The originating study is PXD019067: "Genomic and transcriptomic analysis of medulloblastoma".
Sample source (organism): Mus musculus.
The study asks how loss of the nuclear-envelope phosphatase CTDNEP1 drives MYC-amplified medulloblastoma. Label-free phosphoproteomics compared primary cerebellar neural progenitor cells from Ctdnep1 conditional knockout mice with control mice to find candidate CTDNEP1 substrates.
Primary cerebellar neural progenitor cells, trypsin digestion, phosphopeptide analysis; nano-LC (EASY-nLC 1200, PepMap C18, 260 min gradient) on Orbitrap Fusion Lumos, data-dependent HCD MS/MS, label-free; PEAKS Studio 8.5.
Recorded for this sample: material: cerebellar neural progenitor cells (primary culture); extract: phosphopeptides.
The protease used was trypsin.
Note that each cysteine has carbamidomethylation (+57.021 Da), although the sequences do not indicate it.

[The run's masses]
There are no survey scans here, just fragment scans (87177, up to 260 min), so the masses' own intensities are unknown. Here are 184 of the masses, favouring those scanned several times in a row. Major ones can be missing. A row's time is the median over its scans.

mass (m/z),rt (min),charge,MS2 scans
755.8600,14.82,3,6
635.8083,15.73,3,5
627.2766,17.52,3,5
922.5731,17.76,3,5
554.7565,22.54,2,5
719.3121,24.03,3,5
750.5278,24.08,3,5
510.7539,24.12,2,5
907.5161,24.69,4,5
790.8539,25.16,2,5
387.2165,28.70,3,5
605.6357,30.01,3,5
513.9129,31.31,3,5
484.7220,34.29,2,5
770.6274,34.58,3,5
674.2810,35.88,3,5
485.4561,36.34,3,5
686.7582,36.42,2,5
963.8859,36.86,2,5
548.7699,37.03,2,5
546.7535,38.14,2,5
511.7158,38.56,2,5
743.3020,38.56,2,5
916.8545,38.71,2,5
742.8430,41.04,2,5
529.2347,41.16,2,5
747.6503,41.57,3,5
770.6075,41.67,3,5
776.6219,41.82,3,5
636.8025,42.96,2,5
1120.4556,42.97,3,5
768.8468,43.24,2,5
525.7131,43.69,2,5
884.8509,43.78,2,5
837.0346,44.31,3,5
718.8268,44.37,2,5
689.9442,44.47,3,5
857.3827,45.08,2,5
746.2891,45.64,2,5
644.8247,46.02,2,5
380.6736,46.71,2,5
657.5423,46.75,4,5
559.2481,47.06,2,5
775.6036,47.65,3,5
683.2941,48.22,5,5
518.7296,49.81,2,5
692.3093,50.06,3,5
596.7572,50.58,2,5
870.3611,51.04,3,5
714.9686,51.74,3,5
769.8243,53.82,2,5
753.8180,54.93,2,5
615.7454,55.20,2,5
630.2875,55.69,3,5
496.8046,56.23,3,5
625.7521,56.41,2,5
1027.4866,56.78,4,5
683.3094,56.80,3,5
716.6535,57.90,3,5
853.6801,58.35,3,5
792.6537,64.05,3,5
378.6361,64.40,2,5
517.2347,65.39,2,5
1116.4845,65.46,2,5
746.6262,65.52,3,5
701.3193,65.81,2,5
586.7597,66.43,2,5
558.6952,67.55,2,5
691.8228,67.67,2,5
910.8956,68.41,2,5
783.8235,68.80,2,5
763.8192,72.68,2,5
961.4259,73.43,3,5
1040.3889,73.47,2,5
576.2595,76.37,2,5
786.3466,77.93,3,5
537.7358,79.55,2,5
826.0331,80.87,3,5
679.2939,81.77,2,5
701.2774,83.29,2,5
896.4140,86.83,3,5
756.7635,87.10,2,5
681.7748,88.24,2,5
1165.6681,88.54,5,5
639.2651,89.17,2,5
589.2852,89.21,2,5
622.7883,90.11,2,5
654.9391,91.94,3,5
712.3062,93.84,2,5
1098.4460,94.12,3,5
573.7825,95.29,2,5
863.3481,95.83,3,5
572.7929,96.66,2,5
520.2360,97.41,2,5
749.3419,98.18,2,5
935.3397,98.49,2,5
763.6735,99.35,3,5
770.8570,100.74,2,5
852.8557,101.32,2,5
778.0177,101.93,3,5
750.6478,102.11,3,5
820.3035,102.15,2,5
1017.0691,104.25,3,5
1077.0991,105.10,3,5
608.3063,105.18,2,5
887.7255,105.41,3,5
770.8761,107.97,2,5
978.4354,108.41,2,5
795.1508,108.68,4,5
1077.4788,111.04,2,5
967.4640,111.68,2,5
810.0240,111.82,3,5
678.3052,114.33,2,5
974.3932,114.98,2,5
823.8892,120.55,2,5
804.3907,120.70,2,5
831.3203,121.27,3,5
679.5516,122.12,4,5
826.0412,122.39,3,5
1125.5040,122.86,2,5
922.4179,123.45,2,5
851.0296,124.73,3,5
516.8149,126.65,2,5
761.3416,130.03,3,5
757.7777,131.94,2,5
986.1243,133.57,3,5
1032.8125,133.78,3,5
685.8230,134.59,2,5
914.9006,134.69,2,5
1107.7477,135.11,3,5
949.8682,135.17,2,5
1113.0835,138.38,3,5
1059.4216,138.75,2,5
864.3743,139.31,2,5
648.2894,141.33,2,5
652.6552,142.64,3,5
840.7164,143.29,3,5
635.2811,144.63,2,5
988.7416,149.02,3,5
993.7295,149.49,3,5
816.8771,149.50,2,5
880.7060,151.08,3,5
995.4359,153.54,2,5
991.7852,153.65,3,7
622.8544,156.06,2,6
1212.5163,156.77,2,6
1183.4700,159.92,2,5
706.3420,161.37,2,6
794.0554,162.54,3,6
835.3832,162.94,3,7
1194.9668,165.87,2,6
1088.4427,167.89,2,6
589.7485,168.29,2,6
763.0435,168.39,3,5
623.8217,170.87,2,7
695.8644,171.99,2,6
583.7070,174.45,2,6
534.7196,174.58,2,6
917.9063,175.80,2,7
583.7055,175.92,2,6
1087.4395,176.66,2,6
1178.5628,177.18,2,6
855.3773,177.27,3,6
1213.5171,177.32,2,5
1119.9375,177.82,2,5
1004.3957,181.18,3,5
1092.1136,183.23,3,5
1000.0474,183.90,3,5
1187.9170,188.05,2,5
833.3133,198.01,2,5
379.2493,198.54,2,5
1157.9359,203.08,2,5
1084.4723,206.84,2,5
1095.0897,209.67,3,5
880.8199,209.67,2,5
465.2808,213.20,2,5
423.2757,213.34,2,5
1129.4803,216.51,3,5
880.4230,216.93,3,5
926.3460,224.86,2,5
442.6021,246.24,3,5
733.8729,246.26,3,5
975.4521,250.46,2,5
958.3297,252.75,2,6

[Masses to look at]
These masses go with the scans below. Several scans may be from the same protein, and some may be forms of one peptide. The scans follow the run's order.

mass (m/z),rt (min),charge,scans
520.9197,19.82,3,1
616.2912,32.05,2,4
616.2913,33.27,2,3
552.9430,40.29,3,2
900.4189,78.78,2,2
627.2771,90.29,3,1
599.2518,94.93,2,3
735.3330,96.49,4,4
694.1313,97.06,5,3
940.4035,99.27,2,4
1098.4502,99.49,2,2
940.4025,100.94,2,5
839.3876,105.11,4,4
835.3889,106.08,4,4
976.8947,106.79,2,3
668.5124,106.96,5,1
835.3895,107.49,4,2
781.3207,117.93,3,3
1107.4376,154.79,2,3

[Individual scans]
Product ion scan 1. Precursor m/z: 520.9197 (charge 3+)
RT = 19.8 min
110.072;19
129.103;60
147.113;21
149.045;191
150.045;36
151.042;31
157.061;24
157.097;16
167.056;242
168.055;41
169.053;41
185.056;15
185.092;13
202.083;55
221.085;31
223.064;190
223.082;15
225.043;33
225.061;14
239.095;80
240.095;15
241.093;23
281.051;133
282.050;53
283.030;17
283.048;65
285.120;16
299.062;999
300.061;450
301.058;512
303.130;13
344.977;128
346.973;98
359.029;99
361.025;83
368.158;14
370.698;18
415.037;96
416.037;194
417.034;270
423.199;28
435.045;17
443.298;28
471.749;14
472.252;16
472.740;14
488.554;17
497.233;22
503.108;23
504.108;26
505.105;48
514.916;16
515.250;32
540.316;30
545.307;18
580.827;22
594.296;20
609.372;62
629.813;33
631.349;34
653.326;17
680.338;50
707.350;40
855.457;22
Annotated peaks: 110.07 is imm. H; 129.10 is y1-H2O; 147.11 is y1; 185.06 is b2-NH3; 202.08 is b2; 285.12 is b3-H2O; 303.13 is b3; 443.30 is y4; 514.92 is precursor-H2O+++; 545.31 is y10-H3PO4++; 580.83 is y11-H3PO4++; 594.30 is y10++; 609.37 is y6-H3PO4; 629.81 is y11++; 631.35 is y12-H3PO4++; 680.34 is y12++; 707.35 is y6
Candidate peptides: {"SNTATEHIPS(+79.97)PAKK": 0.90}
Source protein: Hydroxymethylglutaryl-CoA synthase, cytoplasmic (Hmgcs1, Q8JZK9)

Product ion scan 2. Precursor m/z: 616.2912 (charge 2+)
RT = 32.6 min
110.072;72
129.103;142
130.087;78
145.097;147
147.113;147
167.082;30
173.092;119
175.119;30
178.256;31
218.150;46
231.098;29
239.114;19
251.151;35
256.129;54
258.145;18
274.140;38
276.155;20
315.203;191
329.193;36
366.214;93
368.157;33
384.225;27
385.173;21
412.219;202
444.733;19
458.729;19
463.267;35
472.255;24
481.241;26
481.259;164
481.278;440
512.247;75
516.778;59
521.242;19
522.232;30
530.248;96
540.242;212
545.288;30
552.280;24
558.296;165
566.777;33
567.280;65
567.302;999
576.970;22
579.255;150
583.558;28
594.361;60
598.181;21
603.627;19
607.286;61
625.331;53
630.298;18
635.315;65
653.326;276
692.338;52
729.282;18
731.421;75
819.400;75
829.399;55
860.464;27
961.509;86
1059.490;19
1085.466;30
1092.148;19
Annotated peaks: 110.07 is imm. H; 129.10 is y1-H2O; 130.09 is y1-NH3; 145.10 is a2; 147.11 is y1; 173.09 is b2; 218.15 is y2; 231.10 is int(TE); 251.15 is int(HI); 256.13 is b3-H2O; 274.14 is b3; 315.20 is y3; 366.21 is y7-H3PO4++; 368.16 is int(TEH); 384.23 is y4-H3PO4; 385.17 is b4-H2O; 458.73 is b9-H3PO4++; 481.24 is int(TEHI); 481.26 is y9-H3PO4++; 481.28 is y5-H3PO4; 512.25 is a5; 516.78 is y10-H3PO4++; 521.24 is y9-H2O++; 522.23 is b5-H2O; 530.25 is y9++; 540.24 is b5; 567.30 is precursor-H3PO4++; 579.26 is y5; 594.36 is y6-H3PO4; 607.29 is precursor-H2O++; 625.33 is a6; 635.32 is b6-H2O; 653.33 is b6; 692.34 is y6; 731.42 is y7-H3PO4; 819.40 is b8-H3PO4; 829.40 is y7; 860.46 is y8-H3PO4; 961.51 is y9-H3PO4; 1059.49 is y9; 1085.47 is b10
Candidate peptides: {"TATEHIPS(+79.97)PAK": 0.99}
Source protein: Hydroxymethylglutaryl-CoA synthase, cytoplasmic (Hmgcs1, Q8JZK9)

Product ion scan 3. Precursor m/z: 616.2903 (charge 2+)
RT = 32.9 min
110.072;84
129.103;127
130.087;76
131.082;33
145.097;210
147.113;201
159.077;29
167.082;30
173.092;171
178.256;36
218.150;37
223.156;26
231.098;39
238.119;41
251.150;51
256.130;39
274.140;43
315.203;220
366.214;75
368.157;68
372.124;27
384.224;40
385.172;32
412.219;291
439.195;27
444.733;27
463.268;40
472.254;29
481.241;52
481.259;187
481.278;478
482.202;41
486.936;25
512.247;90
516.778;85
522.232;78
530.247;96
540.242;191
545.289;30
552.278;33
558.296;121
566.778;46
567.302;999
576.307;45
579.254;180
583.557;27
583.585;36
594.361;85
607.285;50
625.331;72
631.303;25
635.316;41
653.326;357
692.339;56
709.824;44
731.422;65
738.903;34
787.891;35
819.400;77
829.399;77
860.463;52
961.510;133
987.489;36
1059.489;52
The same precursor as scan 2 and at about the same time. Shared peaks include that scan's y1, y2, y3, y5, y6, y7, y9 and y9++.
Annotated peaks: 110.07 is imm. H; 129.10 is y1-H2O; 130.09 is y1-NH3; 145.10 is a2; 147.11 is y1; 173.09 is b2; 218.15 is y2; 223.16 is int(HI-CO); 231.10 is int(TE); 251.15 is int(HI); 256.13 is b3-H2O; 274.14 is b3; 315.20 is y3; 366.21 is y7-H3PO4++; 368.16 is int(TEH); 384.22 is y4-H3PO4; 385.17 is b4-H2O; 439.20 is int(ATEH); 481.24 is int(TEHI); 481.26 is y9-H3PO4++; 481.28 is y5-H3PO4; 482.20 is y4; 512.25 is a5; 516.78 is y10-H3PO4++; 522.23 is b5-H2O; 530.25 is y9++; 540.24 is b5; 567.30 is precursor-H3PO4++; 579.25 is y5; 594.36 is y6-H3PO4; 607.29 is precursor-H2O++; 625.33 is a6; 635.32 is b6-H2O; 653.33 is b6; 692.34 is y6; 731.42 is y7-H3PO4; 819.40 is b8-H3PO4; 829.40 is y7; 860.46 is y8-H3PO4; 961.51 is y9-H3PO4; 987.49 is b10-H3PO4; 1059.49 is y9
Candidate peptides: {"TATEHIPS(+79.97)PAK": 0.99}
Source protein: Hydroxymethylglutaryl-CoA synthase, cytoplasmic (Hmgcs1, Q8JZK9)

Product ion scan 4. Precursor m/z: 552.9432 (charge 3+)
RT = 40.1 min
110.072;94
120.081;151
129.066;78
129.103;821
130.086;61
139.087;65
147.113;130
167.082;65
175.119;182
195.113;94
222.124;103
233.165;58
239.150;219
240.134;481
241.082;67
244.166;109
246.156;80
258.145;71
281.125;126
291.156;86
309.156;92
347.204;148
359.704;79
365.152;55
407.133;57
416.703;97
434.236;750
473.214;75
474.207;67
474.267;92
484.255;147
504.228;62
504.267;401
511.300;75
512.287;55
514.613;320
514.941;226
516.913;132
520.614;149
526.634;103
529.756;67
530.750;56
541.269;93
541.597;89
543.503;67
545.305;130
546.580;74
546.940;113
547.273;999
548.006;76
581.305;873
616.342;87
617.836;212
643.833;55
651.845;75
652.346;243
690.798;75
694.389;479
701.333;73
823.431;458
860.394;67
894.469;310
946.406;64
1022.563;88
Annotated peaks: 120.08 is b2-H2O++; 175.12 is y1; 239.15 is b2-H2O; 240.13 is b2-NH3; 246.16 is y2; 291.16 is y5++; 347.20 is y3; 407.13 is b3-NH3; 434.24 is y4; 473.21 is b8-H2O++; 529.76 is b9-H2O++; 546.94 is precursor-H2O+++; 581.31 is y5; 651.85 is y12-H3PO4++; 694.39 is y6; 823.43 is y7; 894.47 is y8; 946.41 is b8-NH3; 1022.56 is y9
Candidate peptides: {"QKS(+79.97)PNKAELFSTAR": 0.99}
Source protein: Replication factor C subunit 1 (Rfc1, P35601)

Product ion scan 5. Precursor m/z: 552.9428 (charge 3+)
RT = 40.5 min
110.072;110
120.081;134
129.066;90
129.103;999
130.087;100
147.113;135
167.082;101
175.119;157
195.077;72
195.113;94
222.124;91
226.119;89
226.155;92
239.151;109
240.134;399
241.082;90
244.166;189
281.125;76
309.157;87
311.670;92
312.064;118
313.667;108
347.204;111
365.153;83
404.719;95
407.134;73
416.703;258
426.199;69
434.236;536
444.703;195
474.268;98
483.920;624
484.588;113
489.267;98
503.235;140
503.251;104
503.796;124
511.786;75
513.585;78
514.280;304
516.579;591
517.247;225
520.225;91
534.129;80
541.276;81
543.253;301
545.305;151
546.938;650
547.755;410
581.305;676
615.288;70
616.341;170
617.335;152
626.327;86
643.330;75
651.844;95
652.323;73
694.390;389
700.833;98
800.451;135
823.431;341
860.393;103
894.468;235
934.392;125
The same precursor as scan 4 and at about the same time. Recurring here: that scan's y1, y3, y4, y5, y6, y7 and y8.
Annotated peaks: 120.08 is b2-H2O++; 175.12 is y1; 239.15 is b2-H2O; 240.13 is b2-NH3; 347.20 is y3; 407.13 is b3-NH3; 434.24 is y4; 511.79 is y9++; 546.94 is precursor-H2O+++; 581.31 is y5; 617.34 is y11++; 651.84 is y12-H3PO4++; 694.39 is y6; 700.83 is y12++; 823.43 is y7; 894.47 is y8
Candidate peptides: {"QKS(+79.97)PNKAELFSTAR": 0.99}
Source protein: Replication factor C subunit 1 (Rfc1, P35601)

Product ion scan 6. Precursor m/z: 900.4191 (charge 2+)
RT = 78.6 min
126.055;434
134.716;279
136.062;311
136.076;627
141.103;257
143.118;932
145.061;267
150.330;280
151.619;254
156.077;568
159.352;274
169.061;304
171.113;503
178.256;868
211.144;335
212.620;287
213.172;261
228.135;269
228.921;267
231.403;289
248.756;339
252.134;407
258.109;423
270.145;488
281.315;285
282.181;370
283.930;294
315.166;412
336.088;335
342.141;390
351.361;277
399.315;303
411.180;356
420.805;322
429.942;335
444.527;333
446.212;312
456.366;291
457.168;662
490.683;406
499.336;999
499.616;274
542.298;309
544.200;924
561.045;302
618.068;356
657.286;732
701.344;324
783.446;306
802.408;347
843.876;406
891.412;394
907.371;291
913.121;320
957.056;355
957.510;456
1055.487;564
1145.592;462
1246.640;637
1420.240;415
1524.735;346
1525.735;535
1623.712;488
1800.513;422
Annotated peaks: 156.08 is y1; 211.14 is b2; 282.18 is b3; 342.14 is y3; 457.17 is y4; 544.20 is y5; 657.29 is y6; 843.88 is y17++; 891.41 is precursor-H2O++
Candidate peptides: {"LPATSAESESAVISDGEH": 0.90}
Source protein: Hydroxymethylglutaryl-CoA synthase, cytoplasmic (Hmgcs1, Q8JZK9) (or a close relative)

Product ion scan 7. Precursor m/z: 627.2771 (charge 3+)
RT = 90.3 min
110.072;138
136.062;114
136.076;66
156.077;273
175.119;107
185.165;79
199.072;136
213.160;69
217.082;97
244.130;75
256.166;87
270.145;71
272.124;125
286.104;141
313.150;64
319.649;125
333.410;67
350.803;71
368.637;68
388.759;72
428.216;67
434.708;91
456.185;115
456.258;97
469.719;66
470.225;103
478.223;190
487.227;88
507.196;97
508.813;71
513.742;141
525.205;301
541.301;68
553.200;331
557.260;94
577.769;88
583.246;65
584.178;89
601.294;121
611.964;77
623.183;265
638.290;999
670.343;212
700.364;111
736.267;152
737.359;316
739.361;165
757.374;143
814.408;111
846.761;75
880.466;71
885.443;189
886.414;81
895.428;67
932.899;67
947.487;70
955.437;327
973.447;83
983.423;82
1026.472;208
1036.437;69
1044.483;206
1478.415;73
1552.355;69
Annotated peaks: 110.07 is imm. H; 156.08 is y1; 185.17 is int(VI-CO); 199.07 is int(ES-H2O); 213.16 is int(VI); 217.08 is int(ES); 270.15 is int(PAT); 319.65 is y6-H3PO4++; 368.64 is y6++; 428.22 is int(PATSA); 456.19 is y4; 525.21 is y5-H3PO4; 541.30 is b6; 557.26 is int(PATSAE); 623.18 is y5; 638.29 is y6-H3PO4; 670.34 is b7; 736.27 is y6; 737.36 is y7-H3PO4; 739.36 is b8-H2O; 757.37 is b8; 886.41 is b9; 895.43 is y9-H3PO4; 955.44 is b10-H2O; 973.45 is b10; 1026.47 is b11-H2O; 1044.48 is b11
Candidate peptides: {"LPATSAESESAVIS(+79.97)NGEH picked at isotope +1": 0.98}
Source protein: Hydroxymethylglutaryl-CoA synthase, cytoplasmic (Hmgcs1, Q8JZK9)

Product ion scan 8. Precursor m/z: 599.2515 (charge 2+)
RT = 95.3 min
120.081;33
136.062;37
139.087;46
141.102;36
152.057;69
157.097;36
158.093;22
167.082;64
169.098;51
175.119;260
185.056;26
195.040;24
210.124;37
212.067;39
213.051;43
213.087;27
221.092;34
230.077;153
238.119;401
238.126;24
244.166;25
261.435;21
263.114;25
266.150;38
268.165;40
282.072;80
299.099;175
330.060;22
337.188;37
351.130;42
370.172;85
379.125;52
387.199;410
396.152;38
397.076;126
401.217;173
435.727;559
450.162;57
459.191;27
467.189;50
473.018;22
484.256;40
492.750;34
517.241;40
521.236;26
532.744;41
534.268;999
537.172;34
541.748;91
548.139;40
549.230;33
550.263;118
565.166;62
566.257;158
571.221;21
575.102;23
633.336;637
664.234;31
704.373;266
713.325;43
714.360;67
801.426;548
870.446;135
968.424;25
Annotated peaks: 120.08 is imm. F; 141.10 is int(PA-CO); 158.09 is y1-NH3; 169.10 is int(PA); 175.12 is y1; 212.07 is b2-H2O; 213.05 is b2-NH3; 213.09 is int(PD); 230.08 is b2; 268.17 is int(PAV); 299.10 is b3-H3PO4; 370.17 is y3-NH3; 387.20 is y3; 396.15 is b4-H3PO4; 397.08 is b3; 401.22 is y7++; 435.73 is y8-H3PO4++; 467.19 is b5-H3PO4; 492.75 is y9-H3PO4++; 517.24 is y4-NH3; 534.27 is y4; 537.17 is a5; 548.14 is b5-NH3; 550.26 is precursor-H3PO4++; 565.17 is b5; 566.26 is b6-H3PO4; 633.34 is y5; 664.23 is b6; 704.37 is y6; 713.33 is b7-H3PO4; 801.43 is y7; 870.45 is y8-H3PO4; 968.42 is y8
Candidate peptides: {"DNS(+79.97)PAVFPDR": 0.99}
Source protein: RNA polymerase II subunit A C-terminal domain phosphatase (Ctdp1, Q7TSG2)

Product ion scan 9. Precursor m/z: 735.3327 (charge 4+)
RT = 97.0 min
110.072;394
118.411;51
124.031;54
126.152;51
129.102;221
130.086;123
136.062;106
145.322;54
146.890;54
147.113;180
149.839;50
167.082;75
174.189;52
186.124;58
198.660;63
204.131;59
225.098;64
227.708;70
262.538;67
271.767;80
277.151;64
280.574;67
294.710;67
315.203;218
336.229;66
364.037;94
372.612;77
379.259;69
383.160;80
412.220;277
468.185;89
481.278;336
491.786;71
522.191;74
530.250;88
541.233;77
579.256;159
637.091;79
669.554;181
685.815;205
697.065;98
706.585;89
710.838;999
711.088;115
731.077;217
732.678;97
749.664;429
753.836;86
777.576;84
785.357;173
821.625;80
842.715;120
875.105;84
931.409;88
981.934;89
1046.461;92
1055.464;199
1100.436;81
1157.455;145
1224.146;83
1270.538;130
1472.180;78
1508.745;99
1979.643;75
Compared with scan 2, the neutral mass is about 1706.73 Da heavier. The peaks in common include that scan's y1, y3, y5 and y9++.
Annotated peaks: 110.07 is imm. H; 129.10 is y1-H2O; 130.09 is y1-NH3; 147.11 is y1; 225.10 is int(HS); 315.20 is y3; 383.16 is b7-H2O++; 468.19 is b4; 481.28 is y5-H3PO4; 530.25 is y9++; 579.26 is y5; 710.84 is precursor-H3PO4++++; 711.09 is precursor-H3PO4++++ iso1; 731.08 is precursor-NH3++++; 749.66 is b21+++; 753.84 is b14++; 785.36 is y14++; 931.41 is b26+++; 981.93 is b19-H2O++; 1046.46 is b20-H2O++; 1055.46 is b20++; 1100.44 is b10; 1157.46 is b11; 1270.54 is b12
Candidate peptides: {"TNDHSLDEGMGLVHSNTATEHIPS(+79.97)PAK": 0.90}
Source protein: Hydroxymethylglutaryl-CoA synthase, cytoplasmic (Hmgcs1, Q8JZK9)

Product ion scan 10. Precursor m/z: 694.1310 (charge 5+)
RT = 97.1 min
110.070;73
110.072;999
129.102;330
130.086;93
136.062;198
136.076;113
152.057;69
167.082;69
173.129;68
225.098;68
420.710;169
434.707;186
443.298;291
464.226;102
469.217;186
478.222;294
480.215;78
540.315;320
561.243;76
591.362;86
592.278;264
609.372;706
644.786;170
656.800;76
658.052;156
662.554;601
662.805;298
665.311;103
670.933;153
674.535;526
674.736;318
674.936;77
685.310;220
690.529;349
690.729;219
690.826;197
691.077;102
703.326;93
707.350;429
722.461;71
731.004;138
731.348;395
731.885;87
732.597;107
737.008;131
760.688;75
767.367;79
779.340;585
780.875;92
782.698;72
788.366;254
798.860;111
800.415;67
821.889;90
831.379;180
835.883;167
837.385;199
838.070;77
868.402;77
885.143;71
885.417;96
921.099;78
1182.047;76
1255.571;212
Annotated peaks: 110.07 is imm. H; 129.10 is y1-H2O; 130.09 is y1-NH3; 225.10 is int(HS); 434.71 is b7++; 443.30 is y4; 469.22 is b8-H2O++; 478.22 is b8++; 561.24 is int(PS(+79.97)PAK); 592.28 is b10++; 609.37 is y6-H3PO4; 656.80 is b11++; 665.31 is b18+++; 674.54 is precursor-H3PO4^5; 674.74 is precursor-H3PO4^5 iso1; 674.94 is precursor-H3PO4^5 iso2; 685.31 is b12++; 690.53 is precursor-H2O^5; 690.73 is precursor-NH3^5; 703.33 is b19+++; 707.35 is y6; 722.46 is y7-H3PO4; 731.35 is b6; 731.89 is y14-H3PO4++; 737.01 is b20+++; 760.69 is b21+++; 779.34 is b14++; 780.88 is y14++; 800.42 is y15-H3PO4++; 835.88 is b15++; 837.39 is b23+++; 838.07 is y23+++; 868.40 is b7; 885.42 is b16++; 1182.05 is b22-H2O++; 1255.57 is b23++
Candidate peptides: {"RPFTNDHSLDEGMGLVHSNTATEHIPS(+79.97)PAKK": 0.99}
Source protein: Hydroxymethylglutaryl-CoA synthase, cytoplasmic (Hmgcs1, Q8JZK9)

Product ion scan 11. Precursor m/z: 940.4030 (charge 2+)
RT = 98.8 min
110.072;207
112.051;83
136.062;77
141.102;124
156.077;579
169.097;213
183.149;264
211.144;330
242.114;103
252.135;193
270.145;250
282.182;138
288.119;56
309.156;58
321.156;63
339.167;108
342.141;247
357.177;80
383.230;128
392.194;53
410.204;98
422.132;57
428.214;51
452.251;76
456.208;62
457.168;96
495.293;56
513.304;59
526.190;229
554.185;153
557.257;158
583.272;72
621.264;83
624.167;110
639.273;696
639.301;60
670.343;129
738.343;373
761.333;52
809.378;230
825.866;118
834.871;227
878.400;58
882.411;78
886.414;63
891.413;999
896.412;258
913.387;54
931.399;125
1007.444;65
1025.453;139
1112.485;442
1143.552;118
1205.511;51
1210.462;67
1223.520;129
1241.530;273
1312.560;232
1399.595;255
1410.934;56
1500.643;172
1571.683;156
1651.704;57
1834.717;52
Relative to scan 6, this peptide measures about 79.97 Da heavier. Shared peaks include scan 6's b2, b3, y1, y3 and y4. Shifted by that mass: that scan's y5 to 624.17.
Annotated peaks: 110.07 is imm. H; 141.10 is int(PA-CO); 156.08 is y1; 169.10 is int(PA); 183.15 is a2; 211.14 is b2; 252.14 is int(PAT-H2O); 270.15 is int(PAT); 282.18 is b3; 288.12 is int(SAE); 342.14 is y3; 357.18 is int(PATS); 383.23 is b4; 428.21 is int(PATSA); 452.25 is b5-H2O; 457.17 is y4; 526.19 is y5-H3PO4; 557.26 is int(PATSAE); 621.26 is y12-H3PO4++; 624.17 is y5; 639.27 is y6-H3PO4; 670.34 is b7; 738.34 is y7-H3PO4; 809.38 is y8-H3PO4; 834.87 is y17-H3PO4++; 886.41 is b9; 891.41 is precursor-H3PO4++; 896.41 is y9-H3PO4; 931.40 is precursor-H2O++; 1025.45 is y10-H3PO4; 1112.49 is y11-H3PO4; 1143.55 is b12; 1210.46 is y11; 1241.53 is y12-H3PO4; 1312.56 is y13-H3PO4; 1399.60 is y14-H3PO4; 1500.64 is y15-H3PO4; 1571.68 is y16-H3PO4
Candidate peptides: {"LPATSAESESAVIS(+79.97)DGEH": 0.99}
Source protein: Hydroxymethylglutaryl-CoA synthase, cytoplasmic (Hmgcs1, Q8JZK9) (or a close relative)

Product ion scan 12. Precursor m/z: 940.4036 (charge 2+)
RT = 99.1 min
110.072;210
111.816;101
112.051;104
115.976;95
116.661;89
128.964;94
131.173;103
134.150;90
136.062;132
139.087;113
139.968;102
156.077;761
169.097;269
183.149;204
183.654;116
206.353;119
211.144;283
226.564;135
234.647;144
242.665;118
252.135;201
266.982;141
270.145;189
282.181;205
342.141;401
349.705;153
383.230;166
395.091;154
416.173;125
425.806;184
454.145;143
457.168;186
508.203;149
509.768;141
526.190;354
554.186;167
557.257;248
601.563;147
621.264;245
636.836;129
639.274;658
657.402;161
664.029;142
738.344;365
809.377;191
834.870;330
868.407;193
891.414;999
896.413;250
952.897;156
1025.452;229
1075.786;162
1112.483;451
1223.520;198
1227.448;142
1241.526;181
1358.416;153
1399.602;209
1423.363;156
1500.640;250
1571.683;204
Same precursor as scan 11 and at about the same time. The peaks in common include scan 11's b2, b3, b4, y1, y3 and y4.
Annotated peaks: 110.07 is imm. H; 156.08 is y1; 169.10 is int(PA); 183.15 is a2; 211.14 is b2; 252.14 is int(PAT-H2O); 270.15 is int(PAT); 282.18 is b3; 342.14 is y3; 383.23 is b4; 457.17 is y4; 526.19 is y5-H3PO4; 557.26 is int(PATSAE); 621.26 is y12-H3PO4++; 639.27 is y6-H3PO4; 738.34 is y7-H3PO4; 809.38 is y8-H3PO4; 834.87 is y17-H3PO4++; 868.41 is b9-H2O; 891.41 is precursor-H3PO4++; 896.41 is y9-H3PO4; 1025.45 is y10-H3PO4; 1112.48 is y11-H3PO4; 1241.53 is y12-H3PO4; 1399.60 is y14-H3PO4; 1500.64 is y15-H3PO4; 1571.68 is y16-H3PO4
Candidate peptides: {"LPATSAESESAVIS(+79.97)DGEH": 0.99}
Source protein: Hydroxymethylglutaryl-CoA synthase, cytoplasmic (Hmgcs1, Q8JZK9) (or a close relative)

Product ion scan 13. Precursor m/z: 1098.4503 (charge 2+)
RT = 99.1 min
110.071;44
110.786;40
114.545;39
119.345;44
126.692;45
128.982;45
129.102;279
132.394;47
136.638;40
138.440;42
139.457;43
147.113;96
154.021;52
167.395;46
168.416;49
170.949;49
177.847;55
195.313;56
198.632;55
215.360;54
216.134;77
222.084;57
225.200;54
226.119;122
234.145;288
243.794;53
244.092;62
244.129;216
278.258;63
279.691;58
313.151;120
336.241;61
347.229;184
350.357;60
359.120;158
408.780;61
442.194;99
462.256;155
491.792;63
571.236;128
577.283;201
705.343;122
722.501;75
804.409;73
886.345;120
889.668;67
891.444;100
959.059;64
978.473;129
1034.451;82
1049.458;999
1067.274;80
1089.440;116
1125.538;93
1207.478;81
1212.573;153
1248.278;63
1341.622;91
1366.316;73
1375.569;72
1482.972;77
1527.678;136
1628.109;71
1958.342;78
Annotated peaks: 129.10 is y1-H2O; 147.11 is y1; 216.13 is a2; 226.12 is b2-H2O; 234.15 is y2; 244.09 is int(QD); 244.13 is b2; 313.15 is b3-H3PO4; 347.23 is y3; 359.12 is int(QDD); 442.19 is b4-H3PO4; 462.26 is y4; 571.24 is b5-H3PO4; 577.28 is y5; 705.34 is y6; 804.41 is y7; 886.35 is b8-H3PO4; 891.44 is y8; 978.47 is y9; 1049.46 is precursor-H3PO4++; 1089.44 is precursor-H2O++; 1125.54 is y10; 1207.48 is b11-H3PO4; 1212.57 is y11; 1341.62 is y12; 1527.68 is y14
Candidate peptides: {"KDS(+79.97)EEGEESFSSVQDDLSK": 0.99}
Source protein: Replication factor C subunit 1 (Rfc1, P35601)

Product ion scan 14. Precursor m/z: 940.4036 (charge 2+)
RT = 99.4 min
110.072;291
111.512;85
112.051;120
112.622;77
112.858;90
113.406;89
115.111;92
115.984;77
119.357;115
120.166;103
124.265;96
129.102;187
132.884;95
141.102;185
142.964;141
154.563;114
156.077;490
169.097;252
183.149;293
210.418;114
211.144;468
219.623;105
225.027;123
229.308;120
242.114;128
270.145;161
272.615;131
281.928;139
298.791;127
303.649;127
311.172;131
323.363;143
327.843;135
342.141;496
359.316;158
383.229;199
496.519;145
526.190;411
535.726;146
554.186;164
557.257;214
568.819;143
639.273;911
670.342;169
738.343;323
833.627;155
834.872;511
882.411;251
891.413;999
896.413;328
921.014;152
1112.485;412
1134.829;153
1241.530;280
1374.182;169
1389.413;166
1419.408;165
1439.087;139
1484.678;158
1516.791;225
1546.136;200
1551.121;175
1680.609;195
Same precursor as scan 12 and at about the same time. The peaks in common include that scan's b2, b4, y1 and y3.
Annotated peaks: 110.07 is imm. H; 141.10 is int(PA-CO); 156.08 is y1; 169.10 is int(PA); 183.15 is a2; 211.14 is b2; 270.15 is int(PAT); 342.14 is y3; 383.23 is b4; 526.19 is y5-H3PO4; 557.26 is int(PATSAE); 639.27 is y6-H3PO4; 670.34 is b7; 738.34 is y7-H3PO4; 834.87 is y17-H3PO4++; 891.41 is precursor-H3PO4++; 896.41 is y9-H3PO4; 1112.49 is y11-H3PO4; 1241.53 is y12-H3PO4
Candidate peptides: {"LPATSAESESAVIS(+79.97)DGEH": 0.99}
Source protein: Hydroxymethylglutaryl-CoA synthase, cytoplasmic (Hmgcs1, Q8JZK9) (or a close relative)

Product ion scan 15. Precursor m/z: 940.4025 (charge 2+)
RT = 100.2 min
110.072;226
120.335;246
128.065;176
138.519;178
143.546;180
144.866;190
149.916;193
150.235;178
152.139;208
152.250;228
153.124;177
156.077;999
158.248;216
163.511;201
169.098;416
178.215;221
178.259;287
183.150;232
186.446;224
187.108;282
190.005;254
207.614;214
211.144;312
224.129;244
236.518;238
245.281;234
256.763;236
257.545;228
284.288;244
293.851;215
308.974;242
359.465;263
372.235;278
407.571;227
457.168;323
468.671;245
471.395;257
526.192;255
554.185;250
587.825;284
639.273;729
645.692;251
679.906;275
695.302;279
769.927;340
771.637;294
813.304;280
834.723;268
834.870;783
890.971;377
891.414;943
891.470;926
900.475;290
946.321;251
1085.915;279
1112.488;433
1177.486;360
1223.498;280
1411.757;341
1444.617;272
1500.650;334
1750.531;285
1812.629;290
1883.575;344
Same precursor as scan 11. Recurring here: scan 11's b2, y1 and y4.
Annotated peaks: 110.07 is imm. H; 156.08 is y1; 183.15 is a2; 211.14 is b2; 457.17 is y4; 526.19 is y5-H3PO4; 639.27 is y6-H3PO4; 834.87 is y17-H3PO4++; 891.41 is precursor-H3PO4++; 1112.49 is y11-H3PO4; 1500.65 is y15-H3PO4
Candidate peptides: {"LPATSAESESAVIS(+79.97)DGEH": 0.90}
Source protein: Hydroxymethylglutaryl-CoA synthase, cytoplasmic (Hmgcs1, Q8JZK9) (or a close relative)

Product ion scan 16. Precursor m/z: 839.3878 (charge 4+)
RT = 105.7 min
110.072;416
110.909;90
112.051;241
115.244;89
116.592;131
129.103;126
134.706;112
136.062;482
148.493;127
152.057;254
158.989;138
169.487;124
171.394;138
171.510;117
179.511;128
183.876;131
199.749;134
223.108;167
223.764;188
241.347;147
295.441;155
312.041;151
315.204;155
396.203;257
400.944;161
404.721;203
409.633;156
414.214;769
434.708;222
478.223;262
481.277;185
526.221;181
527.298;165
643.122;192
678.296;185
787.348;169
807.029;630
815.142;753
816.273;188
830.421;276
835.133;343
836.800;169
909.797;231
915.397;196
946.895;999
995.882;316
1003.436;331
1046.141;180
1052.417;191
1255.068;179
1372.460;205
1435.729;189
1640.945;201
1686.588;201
Annotated peaks: 110.07 is imm. H; 129.10 is y1-H2O; 315.20 is y3; 434.71 is b7++; 478.22 is b8++; 481.28 is y5-H3PO4; 787.35 is b14++; 835.13 is precursor-NH3++++; 1255.07 is b23-NH3++
Candidate peptides: {"RPFTNDHSLDEGM(+15.99)GLVHSNTATEHIPS(+79.97)PAK": 0.55, "something unlisted": 0.45}
Source protein: Hydroxymethylglutaryl-CoA synthase, cytoplasmic (Hmgcs1, Q8JZK9), if the peptide is right

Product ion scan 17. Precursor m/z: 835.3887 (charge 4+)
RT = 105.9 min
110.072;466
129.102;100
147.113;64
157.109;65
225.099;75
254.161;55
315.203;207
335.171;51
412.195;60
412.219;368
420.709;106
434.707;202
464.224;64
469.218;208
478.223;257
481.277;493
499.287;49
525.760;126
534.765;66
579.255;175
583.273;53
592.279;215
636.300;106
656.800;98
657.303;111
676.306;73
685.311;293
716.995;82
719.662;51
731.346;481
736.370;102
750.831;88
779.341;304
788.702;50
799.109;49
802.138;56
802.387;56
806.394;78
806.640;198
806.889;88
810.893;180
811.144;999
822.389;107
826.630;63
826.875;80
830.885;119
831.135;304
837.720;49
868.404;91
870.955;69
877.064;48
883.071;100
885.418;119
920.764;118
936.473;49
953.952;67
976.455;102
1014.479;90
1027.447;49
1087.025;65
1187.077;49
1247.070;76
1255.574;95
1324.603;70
Against scan 10, this peptide measures about 128.09 Da lighter. The peaks in common include that scan's b7++, b8++, b10++, b11++, b12++, b14++, b16++ and b23++. Shifted by that mass: that scan's y4 to 315.20 (y3 here), y6 to 579.26 (y5 here).
Annotated peaks: 110.07 is imm. H; 129.10 is y1-H2O; 147.11 is y1; 225.10 is int(HS); 254.16 is b2; 315.20 is y3; 434.71 is b7++; 469.22 is b8-H2O++; 478.22 is b8++; 481.28 is y5-H3PO4; 525.76 is b9-H2O++; 534.77 is b9++; 579.26 is y5; 583.27 is b10-H2O++; 592.28 is b10++; 636.30 is b17+++; 656.80 is b11++; 657.30 is b11++ iso1; 685.31 is b12++; 731.35 is b6; 736.37 is y14-H3PO4++; 750.83 is b13++; 779.34 is b14++; 810.89 is precursor-H3PO4++++; 826.88 is b15-H2O++; 830.89 is precursor-H2O++++; 831.14 is precursor-NH3++++; 868.40 is b7; 870.96 is y17-H3PO4++; 883.07 is b24+++; 885.42 is b16++; 920.76 is b25+++; 936.47 is y18-H3PO4++; 953.95 is b17++; 976.46 is y18-H2O++; 1087.03 is y21-H3PO4++; 1187.08 is y23-H3PO4++; 1247.07 is b23-NH3++; 1255.57 is b23++
Candidate peptides: {"RPFTNDHSLDEGMGLVHSNTATEHIPS(+79.97)PAK": 0.98}
Source protein: Hydroxymethylglutaryl-CoA synthase, cytoplasmic (Hmgcs1, Q8JZK9)

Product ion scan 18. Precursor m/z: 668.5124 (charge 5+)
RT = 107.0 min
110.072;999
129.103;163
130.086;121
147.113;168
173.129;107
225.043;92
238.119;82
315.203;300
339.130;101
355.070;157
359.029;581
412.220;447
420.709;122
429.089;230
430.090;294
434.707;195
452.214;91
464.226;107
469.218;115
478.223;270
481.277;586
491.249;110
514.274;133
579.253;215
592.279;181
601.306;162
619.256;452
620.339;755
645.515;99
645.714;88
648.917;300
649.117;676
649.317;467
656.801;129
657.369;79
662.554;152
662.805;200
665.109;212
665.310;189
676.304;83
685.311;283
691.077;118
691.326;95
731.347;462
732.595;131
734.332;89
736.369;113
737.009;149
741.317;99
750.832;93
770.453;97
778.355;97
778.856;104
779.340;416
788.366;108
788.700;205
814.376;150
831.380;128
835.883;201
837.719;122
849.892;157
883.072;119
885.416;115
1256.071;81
Same neutral mass as scan 17, at another charge. Recurring here: that scan's b12++, b13++, b14++, b16++, b24+++, y1, y3 and y5.
Annotated peaks: 110.07 is imm. H; 129.10 is y1-H2O; 130.09 is y1-NH3; 147.11 is y1; 315.20 is y3; 434.71 is b7++; 469.22 is b8-H2O++; 478.22 is b8++; 481.28 is y5-H3PO4; 579.25 is y5; 592.28 is b10++; 648.92 is precursor-H3PO4^5; 649.12 is precursor-H3PO4^5 iso1; 649.32 is precursor-H3PO4^5 iso2; 656.80 is b11++; 665.11 is precursor-NH3^5; 665.31 is b18+++; 676.30 is b12-H2O++; 685.31 is b12++; 731.35 is b6; 736.37 is y14-H3PO4++; 737.01 is b20+++; 750.83 is b13++; 779.34 is b14++; 835.88 is b15++; 883.07 is b24+++; 885.42 is b16++
Candidate peptides: {"RPFTNDHSLDEGMGLVHSNTATEHIPS(+79.97)PAK": 0.98}
Source protein: Hydroxymethylglutaryl-CoA synthase, cytoplasmic (Hmgcs1, Q8JZK9)

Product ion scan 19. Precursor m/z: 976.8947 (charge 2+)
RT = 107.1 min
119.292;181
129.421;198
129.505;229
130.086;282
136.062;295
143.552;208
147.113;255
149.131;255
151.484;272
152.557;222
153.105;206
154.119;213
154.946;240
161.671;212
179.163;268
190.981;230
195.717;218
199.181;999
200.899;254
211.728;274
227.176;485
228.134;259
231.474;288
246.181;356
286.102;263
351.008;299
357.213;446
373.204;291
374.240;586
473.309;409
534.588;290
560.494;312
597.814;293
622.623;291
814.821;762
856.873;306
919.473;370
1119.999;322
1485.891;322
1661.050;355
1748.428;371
Annotated peaks: 130.09 is y1-NH3; 147.11 is y1; 199.18 is a2; 227.18 is b2; 246.18 is y2; 357.21 is y3-NH3; 374.24 is y3; 473.31 is y4; 814.82 is y14-H3PO4++; 919.47 is y8
Candidate peptides: {"IINDS(+79.97)DS(+79.97)ESEETVQVK": 0.85, "something unlisted": 0.15}
Source protein: a variant or close relative of Replication factor C subunit 1 (Rfc1, P35601)

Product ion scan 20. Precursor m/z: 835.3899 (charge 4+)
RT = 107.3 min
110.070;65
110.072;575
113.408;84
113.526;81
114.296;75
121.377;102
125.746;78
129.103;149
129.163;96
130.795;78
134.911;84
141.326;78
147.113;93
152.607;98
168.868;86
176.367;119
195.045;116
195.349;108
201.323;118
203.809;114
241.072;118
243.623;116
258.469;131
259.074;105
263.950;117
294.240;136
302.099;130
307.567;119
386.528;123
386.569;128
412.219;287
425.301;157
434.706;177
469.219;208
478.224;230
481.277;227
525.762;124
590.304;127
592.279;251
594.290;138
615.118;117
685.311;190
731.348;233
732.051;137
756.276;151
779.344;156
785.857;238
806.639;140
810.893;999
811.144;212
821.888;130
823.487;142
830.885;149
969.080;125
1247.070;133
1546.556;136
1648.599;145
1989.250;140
The same precursor as scan 17. Recurring here: that scan's b6, b7++, b8++, b10++, b12++, b14++ and y1.
Annotated peaks: 110.07 is imm. H; 129.10 is y1-H2O; 147.11 is y1; 302.10 is int(DEG); 434.71 is b7++; 469.22 is b8-H2O++; 478.22 is b8++; 481.28 is y5-H3PO4; 525.76 is b9-H2O++; 592.28 is b10++; 685.31 is b12++; 731.35 is b6; 779.34 is b14++; 810.89 is precursor-H3PO4++++; 811.14 is precursor-H3PO4++++ iso1; 830.89 is precursor-H2O++++; 1247.07 is b23-NH3++
Candidate peptides: {"RPFTNDHSLDEGMGLVHSNTATEHIPS(+79.97)PAK": 0.85, "something unlisted": 0.15}
Source protein: Hydroxymethylglutaryl-CoA synthase, cytoplasmic (Hmgcs1, Q8JZK9)

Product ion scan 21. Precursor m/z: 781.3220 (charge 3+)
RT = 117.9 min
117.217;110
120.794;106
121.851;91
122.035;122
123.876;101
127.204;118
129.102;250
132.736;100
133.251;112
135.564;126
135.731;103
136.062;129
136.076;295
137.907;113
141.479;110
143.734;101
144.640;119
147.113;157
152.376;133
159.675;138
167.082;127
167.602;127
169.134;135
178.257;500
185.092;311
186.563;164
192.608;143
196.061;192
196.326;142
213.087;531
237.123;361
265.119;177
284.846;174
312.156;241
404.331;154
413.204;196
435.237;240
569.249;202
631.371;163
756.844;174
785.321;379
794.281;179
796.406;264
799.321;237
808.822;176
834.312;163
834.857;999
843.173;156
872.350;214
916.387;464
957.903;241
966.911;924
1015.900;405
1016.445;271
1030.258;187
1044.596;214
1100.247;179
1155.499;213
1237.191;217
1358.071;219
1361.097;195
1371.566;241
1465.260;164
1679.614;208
Annotated peaks: 129.10 is y1-H2O; 136.08 is imm. Y; 147.11 is y1; 185.09 is a2; 213.09 is b2; 237.12 is int(TY-CO); 265.12 is int(TY); 312.16 is b3; 413.20 is b4; 435.24 is y3; 569.25 is y9-H2O++; 785.32 is y13-H3PO4++; 796.41 is y6; 834.31 is y13++; 834.86 is y14-H3PO4++; 916.39 is y15-H3PO4++; 966.91 is y16-H3PO4++; 1015.90 is y16++; 1016.45 is y17-H3PO4++; 1155.50 is y9; 1371.57 is y11
Candidate peptides: {"DPVTYVS(+79.97)ETDEDDDFVCKK": 0.95, "DPVTYVSET(+79.97)DEDDDFVCKK": 0.05}
Same sequence; the site is what is uncertain.
Source protein: Replication factor C subunit 1 (Rfc1, P35601)

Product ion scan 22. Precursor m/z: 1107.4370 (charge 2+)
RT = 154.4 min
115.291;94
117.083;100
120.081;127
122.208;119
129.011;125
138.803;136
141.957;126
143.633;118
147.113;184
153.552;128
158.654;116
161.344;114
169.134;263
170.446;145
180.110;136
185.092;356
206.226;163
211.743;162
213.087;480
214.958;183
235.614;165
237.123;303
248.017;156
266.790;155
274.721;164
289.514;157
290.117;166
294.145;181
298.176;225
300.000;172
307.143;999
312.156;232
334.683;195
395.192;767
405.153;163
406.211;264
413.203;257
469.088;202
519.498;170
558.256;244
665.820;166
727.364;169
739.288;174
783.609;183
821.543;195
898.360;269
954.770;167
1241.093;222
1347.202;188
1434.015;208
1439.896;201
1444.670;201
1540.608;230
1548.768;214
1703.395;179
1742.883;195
Relative to scan 21, this peptide measures about 128.08 Da lighter. Shared peaks include that scan's b2, b3, b4 and y1.
Annotated peaks: 120.08 is imm. F; 147.11 is y1; 185.09 is a2; 213.09 is b2; 290.12 is y2-NH3; 294.15 is b3-H2O; 298.18 is int(PVT); 307.14 is y2; 312.16 is b3; 395.19 is b4-H2O; 406.21 is y3; 413.20 is b4; 558.26 is b5-H2O; 898.36 is y7; 1540.61 is y13-H3PO4
Candidate peptides: {"DPVTYVS(+79.97)ETDEDDDFVCK": 0.55, "DPVTYVSET(+79.97)DEDDDFVCK": 0.25, "something unlisted": 0.20}
Same sequence; the site is what is uncertain.
Source protein: Replication factor C subunit 1 (Rfc1, P35601), if the peptide is right

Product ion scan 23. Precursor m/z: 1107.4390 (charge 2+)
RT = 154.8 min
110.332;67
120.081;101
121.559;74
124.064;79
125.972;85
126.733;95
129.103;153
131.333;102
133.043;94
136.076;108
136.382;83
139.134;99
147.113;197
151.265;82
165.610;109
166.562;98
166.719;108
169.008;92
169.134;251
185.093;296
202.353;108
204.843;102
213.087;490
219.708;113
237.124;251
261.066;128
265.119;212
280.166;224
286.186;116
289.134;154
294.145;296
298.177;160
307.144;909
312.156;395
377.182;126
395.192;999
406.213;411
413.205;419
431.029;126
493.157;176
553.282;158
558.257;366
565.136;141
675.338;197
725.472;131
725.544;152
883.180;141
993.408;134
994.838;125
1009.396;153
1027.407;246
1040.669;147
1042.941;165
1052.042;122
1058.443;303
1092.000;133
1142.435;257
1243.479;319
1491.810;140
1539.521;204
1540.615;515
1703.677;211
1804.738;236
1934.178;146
Relative to scan 21, this peptide measures about 128.08 Da lighter. The peaks in common include scan 21's b2, b3, b4 and y1. Moved by the same mass: scan 21's y9 to 1027.41 (y8 here), y11 to 1243.48 (y10 here).
Annotated peaks: 120.08 is imm. F; 129.10 is y1-H2O; 133.04 is imm. C(cam); 136.08 is imm. Y; 147.11 is y1; 185.09 is a2; 213.09 is b2; 237.12 is int(TY-CO); 265.12 is int(TY); 280.17 is int(PVT-H2O); 289.13 is y2-H2O; 294.15 is b3-H2O; 298.18 is int(PVT); 307.14 is y2; 312.16 is b3; 395.19 is b4-H2O; 406.21 is y3; 413.21 is b4; 493.16 is int(DDDF); 553.28 is y4; 558.26 is b5-H2O; 675.34 is b6; 1009.40 is y8-H2O; 1027.41 is y8; 1058.44 is precursor-H3PO4++; 1142.44 is y9; 1243.48 is y10; 1539.52 is y12; 1540.62 is y13-H3PO4; 1703.68 is y14-H3PO4; 1804.74 is y15-H3PO4
Candidate peptides: {"DPVTYVS(+79.97)ETDEDDDFVCK": 0.90}
Source protein: Replication factor C subunit 1 (Rfc1, P35601)

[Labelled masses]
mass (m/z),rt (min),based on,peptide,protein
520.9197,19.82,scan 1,SNTATEHIPS(+79.97)PAKK,Hmgcs1
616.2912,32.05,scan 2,TATEHIPS(+79.97)PAK,Hmgcs1
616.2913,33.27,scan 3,TATEHIPS(+79.97)PAK,Hmgcs1
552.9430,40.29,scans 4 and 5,QKS(+79.97)PNKAELFSTAR,Rfc1
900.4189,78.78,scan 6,LPATSAESESAVISDGEH,Hmgcs1 (or a close relative)
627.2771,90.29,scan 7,LPATSAESESAVIS(+79.97)NGEH picked at isotope +1,Hmgcs1
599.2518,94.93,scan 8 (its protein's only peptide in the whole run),DNS(+79.97)PAVFPDR,Ctdp1 (rests on one peptide)
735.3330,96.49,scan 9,TNDHSLDEGMGLVHSNTATEHIPS(+79.97)PAK,Hmgcs1
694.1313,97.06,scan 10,RPFTNDHSLDEGMGLVHSNTATEHIPS(+79.97)PAKK,Hmgcs1
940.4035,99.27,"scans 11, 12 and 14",LPATSAESESAVIS(+79.97)DGEH,Hmgcs1 (or a close relative)
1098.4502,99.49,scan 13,KDS(+79.97)EEGEESFSSVQDDLSK,Rfc1
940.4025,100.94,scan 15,LPATSAESESAVIS(+79.97)DGEH,Hmgcs1 (or a close relative)
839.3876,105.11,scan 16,RPFTNDHSLDEGM(+15.99)GLVHSNTATEHIPS(+79.97)PAK (uncertain),"Hmgcs1, if the peptide is right"
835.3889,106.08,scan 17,RPFTNDHSLDEGMGLVHSNTATEHIPS(+79.97)PAK,Hmgcs1
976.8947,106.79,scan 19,IINDS(+79.97)DS(+79.97)ESEETVQVK,a variant or close relative of Rfc1
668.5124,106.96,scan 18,RPFTNDHSLDEGMGLVHSNTATEHIPS(+79.97)PAK,Hmgcs1
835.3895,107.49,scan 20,RPFTNDHSLDEGMGLVHSNTATEHIPS(+79.97)PAK,Hmgcs1
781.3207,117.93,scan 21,DPVTYVS(+79.97)ETDEDDDFVCKK (site uncertain),Rfc1
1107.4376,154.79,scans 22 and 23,DPVTYVS(+79.97)ETDEDDDFVCK,Rfc1

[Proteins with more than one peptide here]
- Scans 1, 2, 3, 6, 7, 9, 10, 11, 12, 14, 15, 17, 18 and 20: 7 peptides of Hydroxymethylglutaryl-CoA synthase, cytoplasmic (Hmgcs1, Q8JZK9). These scans cover residues 469-499 and 503-520 of its 520 residues. 1 of the peptides could also come from a close relative. Scan 16 may belong here too.
- Scans 4, 5, 13, 19, 21 and 23: 5 peptides of Replication factor C subunit 1 (Rfc1, P35601) or of its close relatives. Scan 22 may belong here too.